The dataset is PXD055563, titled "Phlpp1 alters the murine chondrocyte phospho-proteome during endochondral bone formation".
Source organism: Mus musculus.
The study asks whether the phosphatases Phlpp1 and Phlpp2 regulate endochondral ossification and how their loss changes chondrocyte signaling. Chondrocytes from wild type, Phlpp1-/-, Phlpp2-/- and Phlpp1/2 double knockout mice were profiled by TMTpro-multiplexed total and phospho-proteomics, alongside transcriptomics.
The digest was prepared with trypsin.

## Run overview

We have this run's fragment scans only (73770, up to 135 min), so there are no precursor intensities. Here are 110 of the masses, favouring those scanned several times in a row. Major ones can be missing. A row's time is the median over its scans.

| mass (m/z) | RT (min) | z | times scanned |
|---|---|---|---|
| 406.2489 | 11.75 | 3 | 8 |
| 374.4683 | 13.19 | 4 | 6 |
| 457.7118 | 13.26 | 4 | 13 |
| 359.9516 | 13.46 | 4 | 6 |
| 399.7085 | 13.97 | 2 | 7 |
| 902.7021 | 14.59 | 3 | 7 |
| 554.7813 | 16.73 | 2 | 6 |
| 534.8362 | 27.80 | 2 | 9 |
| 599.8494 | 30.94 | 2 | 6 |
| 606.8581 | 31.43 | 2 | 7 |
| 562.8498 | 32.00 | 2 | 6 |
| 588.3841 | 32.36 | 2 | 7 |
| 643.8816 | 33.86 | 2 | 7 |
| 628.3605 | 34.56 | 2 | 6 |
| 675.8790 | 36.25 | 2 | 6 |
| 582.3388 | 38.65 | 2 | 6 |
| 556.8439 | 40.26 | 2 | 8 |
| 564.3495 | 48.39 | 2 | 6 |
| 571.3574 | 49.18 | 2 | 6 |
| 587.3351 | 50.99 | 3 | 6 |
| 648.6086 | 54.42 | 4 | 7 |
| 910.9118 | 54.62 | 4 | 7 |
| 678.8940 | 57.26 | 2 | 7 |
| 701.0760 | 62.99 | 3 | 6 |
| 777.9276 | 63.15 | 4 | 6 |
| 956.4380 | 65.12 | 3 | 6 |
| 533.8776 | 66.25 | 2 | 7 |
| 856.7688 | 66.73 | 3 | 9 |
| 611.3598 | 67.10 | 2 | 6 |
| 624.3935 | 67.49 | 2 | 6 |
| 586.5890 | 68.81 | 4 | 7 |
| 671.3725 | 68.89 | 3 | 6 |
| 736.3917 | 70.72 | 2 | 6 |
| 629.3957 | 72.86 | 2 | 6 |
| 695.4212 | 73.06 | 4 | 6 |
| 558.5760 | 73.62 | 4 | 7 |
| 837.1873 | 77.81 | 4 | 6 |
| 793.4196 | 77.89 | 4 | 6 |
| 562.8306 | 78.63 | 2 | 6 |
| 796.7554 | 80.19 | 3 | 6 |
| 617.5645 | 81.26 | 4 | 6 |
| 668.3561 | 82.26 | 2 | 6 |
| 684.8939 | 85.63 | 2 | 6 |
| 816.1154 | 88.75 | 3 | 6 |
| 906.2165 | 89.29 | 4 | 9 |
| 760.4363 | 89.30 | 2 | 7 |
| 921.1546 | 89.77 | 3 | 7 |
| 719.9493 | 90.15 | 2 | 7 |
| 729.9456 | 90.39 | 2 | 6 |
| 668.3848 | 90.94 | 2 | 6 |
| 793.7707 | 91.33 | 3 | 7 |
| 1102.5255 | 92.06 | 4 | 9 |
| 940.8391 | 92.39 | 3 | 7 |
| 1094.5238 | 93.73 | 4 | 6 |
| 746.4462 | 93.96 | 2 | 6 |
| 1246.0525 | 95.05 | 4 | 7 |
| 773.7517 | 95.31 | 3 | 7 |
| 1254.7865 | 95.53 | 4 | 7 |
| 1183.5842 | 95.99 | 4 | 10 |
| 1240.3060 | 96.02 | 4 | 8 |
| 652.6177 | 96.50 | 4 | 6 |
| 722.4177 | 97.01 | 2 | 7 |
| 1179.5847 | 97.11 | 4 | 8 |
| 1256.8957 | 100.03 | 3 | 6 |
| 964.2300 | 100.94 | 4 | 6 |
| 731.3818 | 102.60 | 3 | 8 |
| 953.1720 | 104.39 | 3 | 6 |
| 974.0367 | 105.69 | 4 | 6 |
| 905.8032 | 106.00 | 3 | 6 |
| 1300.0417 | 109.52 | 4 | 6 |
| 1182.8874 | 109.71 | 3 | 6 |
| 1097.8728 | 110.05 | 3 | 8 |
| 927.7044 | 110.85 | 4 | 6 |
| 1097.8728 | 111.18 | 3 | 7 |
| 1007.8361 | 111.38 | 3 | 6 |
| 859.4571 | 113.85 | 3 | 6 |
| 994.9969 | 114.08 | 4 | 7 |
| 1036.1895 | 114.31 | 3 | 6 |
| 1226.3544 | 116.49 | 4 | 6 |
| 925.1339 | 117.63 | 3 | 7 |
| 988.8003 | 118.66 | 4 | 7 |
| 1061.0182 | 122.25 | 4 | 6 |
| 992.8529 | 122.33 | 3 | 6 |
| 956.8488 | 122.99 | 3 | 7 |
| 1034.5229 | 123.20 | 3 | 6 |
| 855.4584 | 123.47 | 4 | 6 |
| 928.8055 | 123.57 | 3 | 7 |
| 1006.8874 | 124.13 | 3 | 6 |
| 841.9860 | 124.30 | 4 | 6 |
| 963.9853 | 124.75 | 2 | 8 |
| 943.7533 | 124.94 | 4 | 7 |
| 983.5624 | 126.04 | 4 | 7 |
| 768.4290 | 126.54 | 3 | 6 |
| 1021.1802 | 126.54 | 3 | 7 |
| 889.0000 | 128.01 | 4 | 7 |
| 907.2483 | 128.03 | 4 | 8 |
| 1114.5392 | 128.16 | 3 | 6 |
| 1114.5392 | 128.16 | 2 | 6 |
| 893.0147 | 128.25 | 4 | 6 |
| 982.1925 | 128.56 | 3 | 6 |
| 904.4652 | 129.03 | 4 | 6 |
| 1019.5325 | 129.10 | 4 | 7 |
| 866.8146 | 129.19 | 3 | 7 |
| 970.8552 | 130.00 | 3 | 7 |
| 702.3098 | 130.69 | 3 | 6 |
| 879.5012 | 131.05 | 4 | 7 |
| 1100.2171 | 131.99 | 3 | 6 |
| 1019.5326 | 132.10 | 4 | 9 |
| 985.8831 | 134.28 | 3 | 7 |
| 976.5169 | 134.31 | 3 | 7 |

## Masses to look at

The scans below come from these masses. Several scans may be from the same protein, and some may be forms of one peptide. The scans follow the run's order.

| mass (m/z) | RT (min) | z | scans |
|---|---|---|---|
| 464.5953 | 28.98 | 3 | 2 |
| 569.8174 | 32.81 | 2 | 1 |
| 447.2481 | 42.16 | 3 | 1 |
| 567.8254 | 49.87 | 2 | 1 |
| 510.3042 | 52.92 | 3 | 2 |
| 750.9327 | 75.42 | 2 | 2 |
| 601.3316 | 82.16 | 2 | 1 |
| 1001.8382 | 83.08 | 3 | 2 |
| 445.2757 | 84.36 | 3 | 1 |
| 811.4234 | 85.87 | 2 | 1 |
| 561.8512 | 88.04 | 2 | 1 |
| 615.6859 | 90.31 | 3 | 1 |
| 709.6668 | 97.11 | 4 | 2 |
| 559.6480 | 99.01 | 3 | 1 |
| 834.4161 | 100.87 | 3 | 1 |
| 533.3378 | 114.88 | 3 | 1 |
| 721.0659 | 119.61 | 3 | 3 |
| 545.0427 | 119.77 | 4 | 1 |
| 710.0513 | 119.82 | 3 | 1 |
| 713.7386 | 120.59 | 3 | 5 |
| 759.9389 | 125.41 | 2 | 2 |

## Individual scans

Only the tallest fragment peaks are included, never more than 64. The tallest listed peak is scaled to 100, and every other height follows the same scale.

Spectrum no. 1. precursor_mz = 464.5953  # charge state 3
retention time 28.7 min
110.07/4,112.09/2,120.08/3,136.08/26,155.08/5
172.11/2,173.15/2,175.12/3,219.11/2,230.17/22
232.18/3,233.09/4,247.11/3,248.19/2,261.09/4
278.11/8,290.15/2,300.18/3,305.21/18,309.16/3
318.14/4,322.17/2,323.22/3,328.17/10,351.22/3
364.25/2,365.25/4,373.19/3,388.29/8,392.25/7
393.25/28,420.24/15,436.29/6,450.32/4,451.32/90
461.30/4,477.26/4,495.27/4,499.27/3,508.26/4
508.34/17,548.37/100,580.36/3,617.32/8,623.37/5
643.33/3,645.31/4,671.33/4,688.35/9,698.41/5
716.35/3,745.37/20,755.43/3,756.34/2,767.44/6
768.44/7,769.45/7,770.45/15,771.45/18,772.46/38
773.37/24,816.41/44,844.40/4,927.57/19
Likeliest peptide: GNRPGYAGAPK(tmtpro) 0.99
Labelled peaks: 451.32: y1 | 548.37: y2 | 328.17: b3 | 645.31: b6 | 716.35: b7 | 773.37: b8 | 844.40: b9 | 756.34: b8-NH3 | 300.18: a3 | 617.32: a6 | 688.35: a7 | 745.37: a8 | 816.41: a9 | 318.14: int. PGY | 112.09: immonium R-NH3 | 136.08: immonium Y | 305.21: tag ion

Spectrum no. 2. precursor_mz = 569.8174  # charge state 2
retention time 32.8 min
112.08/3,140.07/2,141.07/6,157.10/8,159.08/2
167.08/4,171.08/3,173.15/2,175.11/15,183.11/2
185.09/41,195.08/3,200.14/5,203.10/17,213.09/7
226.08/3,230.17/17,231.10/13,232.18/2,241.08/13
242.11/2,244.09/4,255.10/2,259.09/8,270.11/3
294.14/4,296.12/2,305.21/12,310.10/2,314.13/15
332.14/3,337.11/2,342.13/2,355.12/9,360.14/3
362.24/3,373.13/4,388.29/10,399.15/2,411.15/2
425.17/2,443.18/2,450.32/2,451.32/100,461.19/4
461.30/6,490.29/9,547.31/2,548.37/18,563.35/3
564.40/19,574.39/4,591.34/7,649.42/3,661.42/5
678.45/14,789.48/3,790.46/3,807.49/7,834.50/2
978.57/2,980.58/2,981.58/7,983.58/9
Likeliest peptide: TTEENIK(tmtpro) 0.98
Labelled peaks: 451.32: y1 | 564.40: y2 | 678.45: y3 | 807.49: y4 | 203.10: b2 | 332.14: b3 | 461.19: b4 | 661.42: y3-NH3 | 789.48: y4-H2O | 790.46: y4-NH3 | 185.09: b2-H2O | 314.13: b3-H2O | 443.18: b4-H2O | 175.11: a2 | 213.09: int. TE-H2O | 226.08: int. EN-H2O | 231.10: int. TE | 241.08: int. EE-H2O | 244.09: int. EN | 259.09: int. EE | 342.13: int. TEE-H2O | 355.12: int. EEN-H2O | 360.14: int. TEE | 373.13: int. EEN | 305.21: tag ion

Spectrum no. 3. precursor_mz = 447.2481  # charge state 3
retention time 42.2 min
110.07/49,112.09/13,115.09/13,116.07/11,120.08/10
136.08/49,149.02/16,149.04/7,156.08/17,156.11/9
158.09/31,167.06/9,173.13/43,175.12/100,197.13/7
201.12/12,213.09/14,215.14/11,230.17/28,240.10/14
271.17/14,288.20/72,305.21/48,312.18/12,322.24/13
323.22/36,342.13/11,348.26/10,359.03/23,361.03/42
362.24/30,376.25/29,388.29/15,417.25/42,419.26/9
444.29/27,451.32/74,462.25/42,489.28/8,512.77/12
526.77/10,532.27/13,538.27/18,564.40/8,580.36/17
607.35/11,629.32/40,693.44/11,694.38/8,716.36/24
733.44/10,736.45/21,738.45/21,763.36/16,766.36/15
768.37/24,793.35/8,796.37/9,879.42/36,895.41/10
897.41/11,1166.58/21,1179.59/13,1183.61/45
Likeliest peptide: (tmtpro)-RYSPDELR 0.99
Labelled peaks: 175.12: y1 | 288.20: y2 | 417.25: y3 | 532.27: y4 | 629.32: y5 | 716.36: y6 | 879.42: y7 | 462.25: b5++ | 526.77: b6++ | 158.09: y1-NH3 | 271.17: y2-NH3 | 607.35: b2-NH3 | 694.38: b3-NH3 | 342.13: int. PDE | 112.09: immonium R-NH3 | 136.08: immonium Y | 305.21: tag ion

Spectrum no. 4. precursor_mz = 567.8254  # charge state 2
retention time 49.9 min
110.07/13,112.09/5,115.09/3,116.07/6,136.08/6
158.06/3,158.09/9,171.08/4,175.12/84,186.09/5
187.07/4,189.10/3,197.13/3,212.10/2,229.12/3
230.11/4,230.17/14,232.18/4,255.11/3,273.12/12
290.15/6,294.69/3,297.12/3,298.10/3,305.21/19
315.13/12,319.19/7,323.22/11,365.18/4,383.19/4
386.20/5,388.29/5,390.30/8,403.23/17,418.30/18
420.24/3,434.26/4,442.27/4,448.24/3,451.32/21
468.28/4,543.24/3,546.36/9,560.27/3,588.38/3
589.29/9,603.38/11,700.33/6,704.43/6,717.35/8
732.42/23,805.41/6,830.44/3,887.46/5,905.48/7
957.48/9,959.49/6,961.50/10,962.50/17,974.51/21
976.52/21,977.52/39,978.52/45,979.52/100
Likeliest peptide: (tmtpro)-LQGEIDR 0.90 / (tmtpro)-LQGELDR 0.05
Labelled peaks (first sequence): 175.12: y1 | 290.15: y2 | 403.23: y3 | 589.29: y5 | 717.35: y6 | 418.30: b1 | 546.36: b2 | 603.38: b3 | 732.42: b4 | 158.09: y1-NH3 | 273.12: y2-NH3 | 386.20: y3-NH3 | 700.33: y6-NH3 | 390.30: a1 | 704.43: a4 | 297.12: int. QGE-H2O | 315.13: int. QGE | 112.09: immonium R-NH3 | 305.21: tag ion

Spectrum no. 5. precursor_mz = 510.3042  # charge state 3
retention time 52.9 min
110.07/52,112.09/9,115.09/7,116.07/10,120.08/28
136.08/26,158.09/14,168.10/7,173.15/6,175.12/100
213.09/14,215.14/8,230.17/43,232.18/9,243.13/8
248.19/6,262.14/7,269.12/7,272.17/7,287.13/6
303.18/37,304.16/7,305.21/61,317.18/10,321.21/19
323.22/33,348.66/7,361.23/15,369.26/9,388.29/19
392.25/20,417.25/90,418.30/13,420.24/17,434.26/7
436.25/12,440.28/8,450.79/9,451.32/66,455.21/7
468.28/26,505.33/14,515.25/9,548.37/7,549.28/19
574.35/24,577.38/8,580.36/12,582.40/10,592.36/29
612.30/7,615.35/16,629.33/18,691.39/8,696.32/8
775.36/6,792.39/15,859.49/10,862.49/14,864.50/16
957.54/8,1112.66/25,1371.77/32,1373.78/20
Likeliest peptide: (tmtpro)-K(tmtpro)YPDLER 0.95
Labelled peaks: 175.12: y1 | 304.16: y2 | 417.25: y3 | 629.33: y5 | 792.39: y6 | 369.26: b1++ | 450.79: b2++ | 1112.66: b4 | 158.09: y1-NH3 | 287.13: y2-NH3 | 515.25: y4-NH3 | 612.30: y5-NH3 | 775.36: y6-NH3 | 455.21: int. PDLE | 112.09: immonium R-NH3 | 136.08: immonium Y | 305.21: tag ion

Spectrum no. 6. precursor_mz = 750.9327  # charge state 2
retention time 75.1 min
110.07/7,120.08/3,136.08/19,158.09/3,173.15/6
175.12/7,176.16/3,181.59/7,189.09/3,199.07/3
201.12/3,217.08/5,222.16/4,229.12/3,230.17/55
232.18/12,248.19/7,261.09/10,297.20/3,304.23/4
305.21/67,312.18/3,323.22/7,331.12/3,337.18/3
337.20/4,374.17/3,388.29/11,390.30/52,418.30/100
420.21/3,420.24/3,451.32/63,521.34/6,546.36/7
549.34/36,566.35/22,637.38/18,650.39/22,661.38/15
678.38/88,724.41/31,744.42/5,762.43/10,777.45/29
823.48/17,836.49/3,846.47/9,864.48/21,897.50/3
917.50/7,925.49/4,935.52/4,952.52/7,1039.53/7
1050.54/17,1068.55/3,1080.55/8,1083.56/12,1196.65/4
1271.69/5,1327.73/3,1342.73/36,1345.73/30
Likeliest peptide: (tmtpro)-LMEVSADK(tmtpro) 0.99
Labelled peaks: 451.32: y1 | 566.35: y2 | 637.38: y3 | 724.41: y4 | 823.48: y5 | 952.52: y6 | 1083.56: y7 | 418.30: b1 | 549.34: b2 | 678.38: b3 | 777.45: b4 | 864.48: b5 | 935.52: b6 | 1050.54: b7 | 846.47: b5-H2O | 917.50: b6-H2O | 390.30: a1 | 521.34: a2 | 650.39: a3 | 836.49: a5 | 201.12: int. EV-CO | 229.12: int. EV | 261.09: int. ME | 305.21: tag ion

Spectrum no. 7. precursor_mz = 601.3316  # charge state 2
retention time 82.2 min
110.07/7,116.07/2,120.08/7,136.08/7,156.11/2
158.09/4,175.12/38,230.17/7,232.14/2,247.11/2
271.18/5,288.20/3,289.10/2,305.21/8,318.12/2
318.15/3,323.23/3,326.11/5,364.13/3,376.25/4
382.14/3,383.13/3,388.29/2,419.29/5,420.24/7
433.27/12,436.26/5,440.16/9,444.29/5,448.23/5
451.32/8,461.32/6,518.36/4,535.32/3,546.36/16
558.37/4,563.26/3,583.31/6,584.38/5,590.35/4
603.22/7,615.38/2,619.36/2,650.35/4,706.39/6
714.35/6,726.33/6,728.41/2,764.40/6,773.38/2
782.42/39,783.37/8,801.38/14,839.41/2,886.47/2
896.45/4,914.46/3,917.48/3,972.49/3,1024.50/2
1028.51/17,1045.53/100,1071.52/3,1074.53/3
Likeliest peptide: (tmtpro)-DYMSIIR 0.98
Labelled peaks: 175.12: y1 | 288.20: y2 | 619.36: y5 | 782.42: y6 | 420.24: b1 | 583.31: b2 | 714.35: b3 | 801.38: b4 | 914.46: b5 | 158.09: y1-NH3 | 271.18: y2-NH3 | 783.37: b4-H2O | 896.45: b5-H2O | 773.38: a4 | 886.47: a5 | 364.13: int. YMS-H2O | 382.14: int. YMS | 136.08: immonium Y | 305.21: tag ion

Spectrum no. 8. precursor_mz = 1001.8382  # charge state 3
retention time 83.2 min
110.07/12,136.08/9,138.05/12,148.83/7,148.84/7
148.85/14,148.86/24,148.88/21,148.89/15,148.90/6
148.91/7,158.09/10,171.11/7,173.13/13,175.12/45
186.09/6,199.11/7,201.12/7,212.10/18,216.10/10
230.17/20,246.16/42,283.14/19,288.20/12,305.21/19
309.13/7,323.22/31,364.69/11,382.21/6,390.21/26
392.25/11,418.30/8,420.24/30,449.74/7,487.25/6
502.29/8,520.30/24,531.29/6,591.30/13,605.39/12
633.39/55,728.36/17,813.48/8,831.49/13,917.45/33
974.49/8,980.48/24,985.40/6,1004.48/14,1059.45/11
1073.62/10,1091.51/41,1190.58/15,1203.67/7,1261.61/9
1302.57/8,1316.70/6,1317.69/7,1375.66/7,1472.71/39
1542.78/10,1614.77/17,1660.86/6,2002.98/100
Likeliest peptide: (tmtpro)-SQLPTLEQDGGTPNAVSSPGMSQELR 0.99
Labelled peaks: 175.12: y1 | 288.20: y2 | 917.45: y8 | 1004.48: y9 | 1091.51: y10 | 1190.58: y11 | 1261.61: y12 | 1375.66: y13 | 1472.71: y14 | 392.25: b1 | 520.30: b2 | 633.39: b3 | 831.49: b5 | 1073.62: b7 | 1316.70: b9 | 158.09: y1-NH3 | 502.29: b2-H2O | 813.48: b5-H2O | 605.39: a3 | 216.10: int. GGT | 283.14: int. PNA | 382.21: int. PNAV | 305.21: tag ion

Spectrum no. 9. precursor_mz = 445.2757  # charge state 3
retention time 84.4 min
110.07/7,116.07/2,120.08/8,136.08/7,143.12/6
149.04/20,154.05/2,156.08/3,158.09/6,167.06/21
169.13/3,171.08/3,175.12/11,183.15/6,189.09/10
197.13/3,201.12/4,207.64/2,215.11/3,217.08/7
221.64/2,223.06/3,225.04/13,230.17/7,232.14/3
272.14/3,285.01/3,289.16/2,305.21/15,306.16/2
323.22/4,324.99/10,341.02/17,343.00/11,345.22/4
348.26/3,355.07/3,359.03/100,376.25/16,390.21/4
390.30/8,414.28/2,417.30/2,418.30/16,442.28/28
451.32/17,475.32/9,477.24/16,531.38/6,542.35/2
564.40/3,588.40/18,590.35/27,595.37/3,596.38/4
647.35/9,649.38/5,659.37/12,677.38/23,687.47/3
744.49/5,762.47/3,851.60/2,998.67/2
Likeliest peptide: (tmtpro)-ILGVGISTGGR 0.99
Labelled peaks: 175.12: y1 | 232.14: y2 | 289.16: y3 | 390.21: y4 | 477.24: y5 | 647.35: y7 | 418.30: b1 | 531.38: b2 | 588.40: b3 | 687.47: b4 | 744.49: b5 | 158.09: y1-NH3 | 215.11: y2-NH3 | 272.14: y3-NH3 | 390.30: a1 | 305.21: tag ion

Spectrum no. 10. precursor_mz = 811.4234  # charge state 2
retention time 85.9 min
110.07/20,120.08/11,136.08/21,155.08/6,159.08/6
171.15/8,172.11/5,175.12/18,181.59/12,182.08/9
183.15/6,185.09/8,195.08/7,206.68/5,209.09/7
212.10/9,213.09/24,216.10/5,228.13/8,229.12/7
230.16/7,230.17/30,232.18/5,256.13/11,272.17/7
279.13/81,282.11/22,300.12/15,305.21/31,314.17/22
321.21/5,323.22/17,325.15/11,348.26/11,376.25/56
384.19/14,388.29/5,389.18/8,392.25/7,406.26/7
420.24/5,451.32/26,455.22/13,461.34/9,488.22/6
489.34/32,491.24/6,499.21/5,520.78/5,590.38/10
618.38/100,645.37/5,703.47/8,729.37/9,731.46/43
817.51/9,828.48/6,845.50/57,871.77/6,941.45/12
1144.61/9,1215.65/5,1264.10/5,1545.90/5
Likeliest peptide: (tmtpro)-AIEINPDSAQPY 0.99
Labelled peaks: 182.08: y1 | 279.13: y2 | 376.25: b1 | 489.34: b2 | 618.38: b3 | 731.46: b4 | 845.50: b5 | 1144.61: b8 | 1215.65: b9 | 389.18: y3-H2O | 828.48: b5-NH3 | 348.26: a1 | 461.34: a2 | 590.38: a3 | 703.47: a4 | 817.51: a5 | 159.08: int. SA | 185.09: int. PD-CO | 212.10: int. NP | 213.09: int. PD | 228.13: int. IN | 282.11: int. PDS-H2O | 300.12: int. PDS | 384.19: int. SAQP | 499.21: int. PDSAQ | 136.08: immonium Y | 305.21: tag ion

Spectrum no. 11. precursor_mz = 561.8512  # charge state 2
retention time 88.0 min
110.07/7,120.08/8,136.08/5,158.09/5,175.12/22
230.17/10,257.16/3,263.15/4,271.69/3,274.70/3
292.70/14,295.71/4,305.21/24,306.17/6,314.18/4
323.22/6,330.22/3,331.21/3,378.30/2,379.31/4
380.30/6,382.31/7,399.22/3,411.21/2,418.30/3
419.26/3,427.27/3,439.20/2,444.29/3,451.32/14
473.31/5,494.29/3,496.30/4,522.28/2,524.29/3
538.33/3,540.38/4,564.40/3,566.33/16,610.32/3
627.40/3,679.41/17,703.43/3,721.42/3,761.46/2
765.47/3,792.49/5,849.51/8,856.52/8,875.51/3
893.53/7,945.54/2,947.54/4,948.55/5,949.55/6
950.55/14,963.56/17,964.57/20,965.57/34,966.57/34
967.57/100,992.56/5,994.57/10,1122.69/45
Likeliest peptide: (tmtpro)-GGFLLGVR 0.99
Labelled peaks: 175.12: y1 | 331.21: y3 | 444.29: y4 | 761.46: y7 | 419.26: b2 | 566.33: b3 | 679.41: b4 | 792.49: b5 | 849.51: b6 | 158.09: y1-NH3 | 257.16: y2-NH3 | 314.18: y3-NH3 | 427.27: y4-NH3 | 538.33: a3 | 1122.69: parent | 120.08: immonium F | 305.21: tag ion

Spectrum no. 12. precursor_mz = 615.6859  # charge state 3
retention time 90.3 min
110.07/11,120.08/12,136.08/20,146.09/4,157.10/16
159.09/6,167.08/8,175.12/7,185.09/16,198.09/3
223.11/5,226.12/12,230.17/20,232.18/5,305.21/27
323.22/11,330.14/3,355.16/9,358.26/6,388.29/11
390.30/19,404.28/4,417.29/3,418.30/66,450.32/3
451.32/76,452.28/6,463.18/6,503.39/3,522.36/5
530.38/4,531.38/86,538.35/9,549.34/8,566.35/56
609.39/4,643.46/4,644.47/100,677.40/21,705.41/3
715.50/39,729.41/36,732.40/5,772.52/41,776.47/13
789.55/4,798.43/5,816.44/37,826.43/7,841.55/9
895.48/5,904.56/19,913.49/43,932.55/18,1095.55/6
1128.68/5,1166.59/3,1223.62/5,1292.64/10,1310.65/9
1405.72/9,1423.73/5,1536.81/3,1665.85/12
Likeliest peptide: (tmtpro)-ILLAGC(cam)PSYDK(tmtpro) 0.99
Labelled peaks: 451.32: y1 | 566.35: y2 | 729.41: y3 | 816.44: y4 | 913.49: y5 | 418.30: b1 | 531.38: b2 | 644.47: b3 | 715.50: b4 | 772.52: b5 | 932.55: b6 | 798.43: y4-H2O | 895.48: y5-H2O | 390.30: a1 | 503.39: a2 | 904.56: a6 | 157.10: int. PS-CO | 167.08: int. PS-H2O | 185.09: int. PS | 463.18: int. PSYD | 136.08: immonium Y | 305.21: tag ion

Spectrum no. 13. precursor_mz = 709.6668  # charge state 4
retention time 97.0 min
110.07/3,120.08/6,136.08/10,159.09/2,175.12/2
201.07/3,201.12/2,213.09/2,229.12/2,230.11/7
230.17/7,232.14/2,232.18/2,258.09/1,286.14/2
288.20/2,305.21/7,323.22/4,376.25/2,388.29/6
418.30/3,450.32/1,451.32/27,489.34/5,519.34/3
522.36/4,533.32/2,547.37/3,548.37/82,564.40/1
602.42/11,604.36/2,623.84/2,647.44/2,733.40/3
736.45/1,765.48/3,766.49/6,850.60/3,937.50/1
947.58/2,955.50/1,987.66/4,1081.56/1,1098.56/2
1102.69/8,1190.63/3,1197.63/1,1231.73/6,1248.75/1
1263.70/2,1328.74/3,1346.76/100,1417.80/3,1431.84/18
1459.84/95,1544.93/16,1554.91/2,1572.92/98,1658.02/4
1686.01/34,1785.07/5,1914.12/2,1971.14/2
Likeliest peptide: (tmtpro)-K(tmtpro)LHDEDLLLVEGMSVPK(tmtpro) 0.98
Labelled peaks: 451.32: y1 | 548.37: y2 | 647.44: y3 | 850.60: b2 | 987.66: b3 | 1102.69: b4 | 1231.73: b5 | 1346.76: b6 | 1459.84: b7 | 1572.92: b8 | 1686.01: b9 | 1785.07: b10 | 1914.12: b11 | 1971.14: b12 | 736.45: y11-H2O++ | 1328.74: b6-H2O | 1554.91: b8-H2O | 1431.84: a7 | 1544.93: a8 | 1658.02: a9 | 201.12: int. DL-CO | 229.12: int. DL | 286.14: int. VEG | 110.07: immonium H | 305.21: tag ion

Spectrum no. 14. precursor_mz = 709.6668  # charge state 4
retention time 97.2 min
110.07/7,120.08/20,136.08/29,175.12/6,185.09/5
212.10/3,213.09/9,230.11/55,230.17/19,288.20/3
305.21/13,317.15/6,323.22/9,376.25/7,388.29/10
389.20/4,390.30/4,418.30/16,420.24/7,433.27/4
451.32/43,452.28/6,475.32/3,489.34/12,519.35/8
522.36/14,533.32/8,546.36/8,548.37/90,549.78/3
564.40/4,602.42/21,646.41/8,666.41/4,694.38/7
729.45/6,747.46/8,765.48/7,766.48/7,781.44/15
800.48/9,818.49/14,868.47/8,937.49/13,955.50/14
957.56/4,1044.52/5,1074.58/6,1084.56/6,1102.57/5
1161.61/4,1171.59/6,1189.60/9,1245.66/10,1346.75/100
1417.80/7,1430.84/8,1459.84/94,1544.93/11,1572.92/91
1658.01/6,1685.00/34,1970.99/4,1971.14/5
Same precursor as scan 13 and at about the same time. The peaks in common include that scan's b6, b7, b8, b12, y1 and y2.
Likeliest peptide: (tmtpro)-K(tmtpro)LHDEDLLLVEGMSVPK(tmtpro) 0.80 / (tmtpro)-LK(tmtpro)HDEDLLLVEGMSVPK(tmtpro) 0.10
Labelled peaks (first sequence): 451.32: y1 | 548.37: y2 | 1346.75: b6 | 1459.84: b7 | 1572.92: b8 | 957.56: b11++ | 1971.14: b12 | 1544.93: a8 | 110.07: immonium H | 305.21: tag ion

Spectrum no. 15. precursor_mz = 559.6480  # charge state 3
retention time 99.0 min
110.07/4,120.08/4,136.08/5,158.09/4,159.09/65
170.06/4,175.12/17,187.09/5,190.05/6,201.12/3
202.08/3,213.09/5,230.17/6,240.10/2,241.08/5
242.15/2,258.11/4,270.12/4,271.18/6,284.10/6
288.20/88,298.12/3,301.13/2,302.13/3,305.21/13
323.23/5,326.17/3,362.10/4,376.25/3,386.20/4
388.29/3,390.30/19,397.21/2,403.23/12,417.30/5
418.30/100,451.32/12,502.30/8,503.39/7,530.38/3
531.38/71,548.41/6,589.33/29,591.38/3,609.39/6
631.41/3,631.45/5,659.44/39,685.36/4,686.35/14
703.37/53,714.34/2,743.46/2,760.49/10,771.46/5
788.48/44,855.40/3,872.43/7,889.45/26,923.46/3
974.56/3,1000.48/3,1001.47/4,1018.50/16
Likeliest peptide: (tmtpro)-LIQEWNSVDLR 0.99
Labelled peaks: 175.12: y1 | 288.20: y2 | 403.23: y3 | 502.30: y4 | 589.33: y5 | 703.37: y6 | 889.45: y7 | 1018.50: y8 | 418.30: b1 | 531.38: b2 | 659.44: b3 | 788.48: b4 | 974.56: b5 | 158.09: y1-NH3 | 271.18: y2-NH3 | 386.20: y3-NH3 | 685.36: y6-H2O | 686.35: y6-NH3 | 872.43: y7-NH3 | 1000.48: y8-H2O | 1001.47: y8-NH3 | 771.46: b4-NH3 | 390.30: a1 | 503.39: a2 | 631.45: a3 | 760.49: a4 | 202.08: int. NS | 240.10: int. QE-H2O | 242.15: int. IQ | 258.11: int. QE | 301.13: int. WN | 302.13: int. SVD | 159.09: immonium W | 305.21: tag ion

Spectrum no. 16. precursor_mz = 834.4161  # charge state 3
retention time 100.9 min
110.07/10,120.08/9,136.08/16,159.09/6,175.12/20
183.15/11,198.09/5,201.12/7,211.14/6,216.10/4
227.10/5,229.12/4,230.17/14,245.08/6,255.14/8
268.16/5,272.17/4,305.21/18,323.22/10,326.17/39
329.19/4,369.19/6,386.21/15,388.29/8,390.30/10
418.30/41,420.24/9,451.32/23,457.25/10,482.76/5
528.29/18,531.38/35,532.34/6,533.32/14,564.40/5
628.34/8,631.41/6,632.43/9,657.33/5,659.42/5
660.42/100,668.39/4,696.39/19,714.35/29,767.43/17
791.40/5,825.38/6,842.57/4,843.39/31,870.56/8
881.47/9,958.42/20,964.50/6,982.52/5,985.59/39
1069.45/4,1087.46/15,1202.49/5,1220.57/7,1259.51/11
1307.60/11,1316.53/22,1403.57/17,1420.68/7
Likeliest peptide: (tmtpro)-LLEPLDLSGGDEDEGEAAGGPR 0.99
Labelled peaks: 175.12: y1 | 272.17: y2 | 329.19: y3 | 386.21: y4 | 457.25: y5 | 528.29: y6 | 657.33: y7 | 714.35: y8 | 843.39: y9 | 958.42: y10 | 1087.46: y11 | 1202.49: y12 | 1259.51: y13 | 1316.53: y14 | 1403.57: y15 | 418.30: b1 | 531.38: b2 | 660.42: b3 | 870.56: b5 | 985.59: b6 | 255.14: y2-NH3 | 369.19: y4-NH3 | 825.38: y9-H2O | 1069.45: y11-H2O | 390.30: a1 | 632.43: a3 | 842.57: a5 | 183.15: int. PL-CO | 201.12: int. LS | 211.14: int. PL | 227.10: int. EP | 229.12: int. LD | 245.08: int. DE | 326.17: int. PLD | 305.21: tag ion

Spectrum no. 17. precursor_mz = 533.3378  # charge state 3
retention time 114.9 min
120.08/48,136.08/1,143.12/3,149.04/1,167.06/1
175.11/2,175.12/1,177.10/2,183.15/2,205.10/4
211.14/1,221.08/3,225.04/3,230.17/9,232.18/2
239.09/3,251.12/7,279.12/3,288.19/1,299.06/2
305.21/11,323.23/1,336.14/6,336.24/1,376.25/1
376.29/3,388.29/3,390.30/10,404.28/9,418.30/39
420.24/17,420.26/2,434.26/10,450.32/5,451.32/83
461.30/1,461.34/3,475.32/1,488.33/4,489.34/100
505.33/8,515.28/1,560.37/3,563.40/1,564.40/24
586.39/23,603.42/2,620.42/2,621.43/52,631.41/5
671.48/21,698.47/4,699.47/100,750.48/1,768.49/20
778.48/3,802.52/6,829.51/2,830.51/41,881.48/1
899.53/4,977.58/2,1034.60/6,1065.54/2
Likeliest peptide: (tmtpro)-LAPIMFGIK(tmtpro) 0.99
Labelled peaks: 451.32: y1 | 564.40: y2 | 621.43: y3 | 768.49: y4 | 899.53: y5 | 418.30: b1 | 489.34: b2 | 586.39: b3 | 699.47: b4 | 830.51: b5 | 977.58: b6 | 1034.60: b7 | 603.42: y3-H2O | 750.48: y4-H2O | 390.30: a1 | 461.34: a2 | 671.48: a4 | 802.52: a5 | 177.10: int. FG-CO | 183.15: int. PI-CO | 205.10: int. FG | 211.14: int. PI | 251.12: int. MF-CO | 279.12: int. MF | 336.14: int. MFG | 120.08: immonium F | 305.21: tag ion

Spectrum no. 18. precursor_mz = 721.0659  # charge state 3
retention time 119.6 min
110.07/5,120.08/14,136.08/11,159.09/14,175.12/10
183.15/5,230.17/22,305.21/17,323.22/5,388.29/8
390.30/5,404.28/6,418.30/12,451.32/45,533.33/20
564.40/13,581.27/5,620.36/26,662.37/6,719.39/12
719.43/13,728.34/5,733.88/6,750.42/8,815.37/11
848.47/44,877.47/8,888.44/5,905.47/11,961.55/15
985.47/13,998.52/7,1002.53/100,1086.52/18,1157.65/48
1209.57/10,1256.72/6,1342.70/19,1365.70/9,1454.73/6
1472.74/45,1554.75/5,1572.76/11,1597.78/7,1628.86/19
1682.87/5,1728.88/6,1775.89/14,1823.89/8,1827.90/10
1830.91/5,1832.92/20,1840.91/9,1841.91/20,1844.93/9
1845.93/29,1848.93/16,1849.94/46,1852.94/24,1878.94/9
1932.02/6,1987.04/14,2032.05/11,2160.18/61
Likeliest peptide: (tmtpro)-LDEGWVPLETMIK(tmtpro) + a sodium ion in place of a proton (+21.982 Da) (site open) 0.90
Labelled peaks: 451.32: y1 | 564.40: y2 | 1157.65: y7 | 1256.72: y8 | 750.42: y10++ | 1628.86: y11 | 418.30: b1 | 533.33: b2 | 662.37: b3 | 719.39: b4 | 905.47: b5 | 1365.70: b9 | 1597.78: b11 | 620.36: y8-NH3++ | 390.30: a1 | 877.47: a5 | 159.09: immonium W | 305.21: tag ion

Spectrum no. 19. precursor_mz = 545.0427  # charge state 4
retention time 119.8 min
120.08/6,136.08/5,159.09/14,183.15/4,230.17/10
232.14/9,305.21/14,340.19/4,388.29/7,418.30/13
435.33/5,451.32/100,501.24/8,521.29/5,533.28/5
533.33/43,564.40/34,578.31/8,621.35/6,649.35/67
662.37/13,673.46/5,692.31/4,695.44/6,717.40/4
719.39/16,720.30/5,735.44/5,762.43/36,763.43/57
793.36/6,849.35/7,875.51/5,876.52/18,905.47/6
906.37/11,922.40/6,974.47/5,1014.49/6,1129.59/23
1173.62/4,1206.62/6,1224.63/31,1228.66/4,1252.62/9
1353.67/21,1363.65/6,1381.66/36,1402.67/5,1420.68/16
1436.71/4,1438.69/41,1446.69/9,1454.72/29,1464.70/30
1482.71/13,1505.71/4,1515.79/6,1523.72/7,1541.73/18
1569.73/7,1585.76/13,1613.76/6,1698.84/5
Compared with scan 18, the neutral mass is about 15.97 Da heavier. The peaks in common include that scan's b1, b2, b3, b4, b5, y1 and y2. Shifted by that mass: scan 18's b9 to 1381.66, b11 to 1613.76, y7 to 1173.62.
Likeliest peptide: (tmtpro)-LDEGWVPLETMIK(tmtpro) plus a calcium ion in place of two protons (+37.947 Da), site not determined 0.90
Labelled peaks: 451.32: y1 | 564.40: y2 | 695.44: y3 | 1173.62: y7 | 1515.79: y10 | 418.30: b1 | 533.33: b2 | 662.37: b3 | 719.39: b4 | 905.47: b5 | 1381.66: b9 | 1482.71: b10 | 1613.76: b11 | 578.31: y7-H2O++ | 1363.65: b9-H2O | 1464.70: b10-H2O | 1353.67: a9 | 1454.72: a10 | 1585.76: a11 | 159.09: immonium W | 305.21: tag ion

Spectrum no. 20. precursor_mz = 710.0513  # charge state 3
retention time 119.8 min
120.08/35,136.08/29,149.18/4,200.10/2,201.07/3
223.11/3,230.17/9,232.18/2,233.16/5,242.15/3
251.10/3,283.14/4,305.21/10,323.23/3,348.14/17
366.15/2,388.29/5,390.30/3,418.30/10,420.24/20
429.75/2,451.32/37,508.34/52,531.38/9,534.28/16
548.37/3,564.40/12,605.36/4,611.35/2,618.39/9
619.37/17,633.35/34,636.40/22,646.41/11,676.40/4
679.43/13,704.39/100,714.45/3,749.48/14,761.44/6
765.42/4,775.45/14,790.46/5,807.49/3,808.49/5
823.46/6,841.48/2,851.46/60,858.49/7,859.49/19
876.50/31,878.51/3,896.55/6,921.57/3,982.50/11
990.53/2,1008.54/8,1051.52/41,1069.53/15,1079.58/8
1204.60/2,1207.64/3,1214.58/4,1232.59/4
Likeliest peptide: (tmtpro)-N(deam)NVAFMSYFLQGK(tmtpro) 0.98
Labelled peaks: 451.32: y1 | 508.34: y2 | 636.40: y3 | 749.48: y4 | 896.55: y5 | 420.24: b1 | 534.28: b2 | 633.35: b3 | 704.39: b4 | 851.46: b5 | 982.50: b6 | 1069.53: b7 | 1232.59: b8 | 618.39: y3-H2O | 619.37: y3-NH3 | 1051.52: b7-H2O | 1214.58: b8-H2O | 605.36: a3 | 676.40: a4 | 823.46: a5 | 1204.60: a8 | 223.11: int. SY-CO | 242.15: int. LQ | 251.10: int. SY | 348.14: int. FMS-H2O | 366.15: int. FMS | 120.08: immonium F | 136.08: immonium Y | 305.21: tag ion

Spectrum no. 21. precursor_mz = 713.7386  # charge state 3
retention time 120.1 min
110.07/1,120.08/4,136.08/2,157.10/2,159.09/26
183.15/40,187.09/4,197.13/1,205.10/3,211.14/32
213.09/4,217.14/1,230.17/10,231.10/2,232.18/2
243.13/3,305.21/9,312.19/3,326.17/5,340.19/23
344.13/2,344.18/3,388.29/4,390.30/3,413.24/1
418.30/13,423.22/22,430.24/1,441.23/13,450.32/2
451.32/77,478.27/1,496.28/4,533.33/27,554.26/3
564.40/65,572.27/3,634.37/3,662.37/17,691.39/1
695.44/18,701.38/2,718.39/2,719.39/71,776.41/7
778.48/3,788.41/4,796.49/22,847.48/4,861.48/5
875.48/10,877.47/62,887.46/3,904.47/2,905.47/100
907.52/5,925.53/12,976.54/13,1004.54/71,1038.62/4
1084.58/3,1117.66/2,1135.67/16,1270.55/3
Compared with scan 18, the neutral mass is about 21.98 Da lighter. The peaks in common include scan 18's b1, b2, b3, b4, b5, y1 and y2. Shifted by that mass: scan 18's y7 to 1135.67.
Likeliest peptide: (tmtpro)-LDEGWVPLETMIK(tmtpro) 0.99
Labelled peaks: 451.32: y1 | 564.40: y2 | 695.44: y3 | 796.49: y4 | 925.53: y5 | 1038.62: y6 | 1135.67: y7 | 418.30: b1 | 533.33: b2 | 662.37: b3 | 719.39: b4 | 905.47: b5 | 1004.54: b6 | 778.48: y4-H2O | 907.52: y5-H2O | 1117.66: y7-H2O | 701.38: b4-H2O | 887.46: b5-H2O | 390.30: a1 | 634.37: a3 | 691.39: a4 | 877.47: a5 | 976.54: a6 | 183.15: int. PL-CO | 197.13: int. VP | 211.14: int. PL | 213.09: int. ET-H2O | 231.10: int. ET | 243.13: int. LE | 326.17: int. LET-H2O | 340.19: int. PLE | 344.18: int. LET | 441.23: int. PLET | 572.27: int. PLETM | 159.09: immonium W | 305.21: tag ion

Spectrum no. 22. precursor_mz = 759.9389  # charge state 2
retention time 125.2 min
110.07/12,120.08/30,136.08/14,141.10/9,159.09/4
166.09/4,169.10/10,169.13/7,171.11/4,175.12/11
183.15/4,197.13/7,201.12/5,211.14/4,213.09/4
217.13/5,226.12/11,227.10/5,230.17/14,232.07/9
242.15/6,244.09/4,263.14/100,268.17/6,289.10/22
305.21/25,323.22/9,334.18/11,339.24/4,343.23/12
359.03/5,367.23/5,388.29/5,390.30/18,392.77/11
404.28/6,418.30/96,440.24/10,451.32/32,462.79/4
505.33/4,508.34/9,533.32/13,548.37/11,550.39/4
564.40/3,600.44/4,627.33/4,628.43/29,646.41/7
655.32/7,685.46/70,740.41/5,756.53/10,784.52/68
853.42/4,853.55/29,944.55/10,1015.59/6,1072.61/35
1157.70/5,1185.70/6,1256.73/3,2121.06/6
Likeliest peptide: (tmtpro)-LPLGVC(cam)AGIAPF 0.99
Labelled peaks: 166.09: y1 | 263.14: y2 | 334.18: y3 | 418.30: b1 | 628.43: b3 | 685.46: b4 | 784.52: b5 | 944.55: b6 | 1015.59: b7 | 1072.61: b8 | 1185.70: b9 | 1256.73: b10 | 390.30: a1 | 600.44: a3 | 756.53: a5 | 1157.70: a9 | 141.10: int. AP-CO | 169.10: int. AP | 171.11: int. LG | 183.15: int. PL-CO | 211.14: int. PL | 232.07: int. C(cam)A | 242.15: int. AGI | 268.17: int. PLG | 289.10: int. C(cam)AG | 367.23: int. PLGV | 120.08: immonium F | 305.21: tag ion

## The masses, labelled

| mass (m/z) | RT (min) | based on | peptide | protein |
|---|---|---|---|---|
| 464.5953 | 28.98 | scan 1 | GNRPGYAGAPK(tmtpro) | Ssb |
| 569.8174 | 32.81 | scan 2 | TTEENIK(tmtpro) | St13 |
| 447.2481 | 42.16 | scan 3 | (tmtpro)-RYSPDELR | Phf10 |
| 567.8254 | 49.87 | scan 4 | (tmtpro)-LQGEIDR | Cnot3 (or a close relative) |
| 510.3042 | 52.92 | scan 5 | (tmtpro)-K(tmtpro)YPDLER | Phf10 |
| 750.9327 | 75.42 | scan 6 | (tmtpro)-LMEVSADK(tmtpro) | Ssb |
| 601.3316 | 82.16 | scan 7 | (tmtpro)-DYMSIIR | Gne |
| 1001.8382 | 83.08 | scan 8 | (tmtpro)-SQLPTLEQDGGTPNAVSSPGMSQELR | Yap1 |
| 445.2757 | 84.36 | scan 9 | (tmtpro)-ILGVGISTGGR | Gne |
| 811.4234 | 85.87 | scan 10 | (tmtpro)-AIEINPDSAQPY | St13 |
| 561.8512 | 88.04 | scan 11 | (tmtpro)-GGFLLGVR | Copb2 |
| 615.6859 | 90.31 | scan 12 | (tmtpro)-ILLAGC(cam)PSYDK(tmtpro) | Gne |
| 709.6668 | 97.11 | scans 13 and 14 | (tmtpro)-K(tmtpro)LHDEDLLLVEGMSVPK(tmtpro) | Gne |
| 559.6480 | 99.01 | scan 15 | (tmtpro)-LIQEWNSVDLR | Gne |
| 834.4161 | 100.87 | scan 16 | (tmtpro)-LLEPLDLSGGDEDEGEAAGGPR | Skic2 |
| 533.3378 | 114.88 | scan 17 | (tmtpro)-LAPIMFGIK(tmtpro) | Gne |
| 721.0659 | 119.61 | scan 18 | (tmtpro)-LDEGWVPLETMIK(tmtpro), carrying a sodium ion in place of a proton (+21.982 Da) at an undetermined site | Ssb |
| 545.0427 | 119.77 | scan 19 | (tmtpro)-LDEGWVPLETMIK(tmtpro) and a calcium ion in place of two protons (+37.947 Da), position not fixed by the fragments | Ssb |
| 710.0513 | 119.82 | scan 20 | (tmtpro)-N(deam)NVAFMSYFLQGK(tmtpro) | Copb2 |
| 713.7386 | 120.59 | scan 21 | (tmtpro)-LDEGWVPLETMIK(tmtpro) | Ssb |
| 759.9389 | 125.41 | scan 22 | (tmtpro)-LPLGVC(cam)AGIAPF | Aldh6a1 |

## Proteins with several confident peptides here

- Scans 1, 6, 18, 19 and 21: 3 peptides of Lupus La protein homolog (Ssb, P32067). These scans cover residues 42-54, 79-86 and 357-367 of its 415 residues.
- Scans 2 and 10: 2 peptides of Hsc70-interacting protein (St13, Q99L47). These scans cover residues 63-69 and 173-184 of its 371 residues.
- Scans 3 and 5: 2 peptides of PHD finger protein 10 (Phf10, Q9D8M7). These scans cover residues 105-111 and 267-274 of its 497 residues.
- Scans 7, 9, 12, 13, 15 and 17: 6 peptides of Bifunctional UDP-N-acetylglucosamine 2-epimerase/N-acetylmannosamine kinase (Gne, Q91WG8). These scans cover residues 25-33, 178-188, 196-202, 467-477, 491-501 and 602-618 of its 722 residues. Scan 14 may belong here too.
- Scans 11 and 20: 2 peptides of Coatomer subunit beta' (Copb2, O55029). These scans cover residues 435-442 and 725-737 of its 905 residues.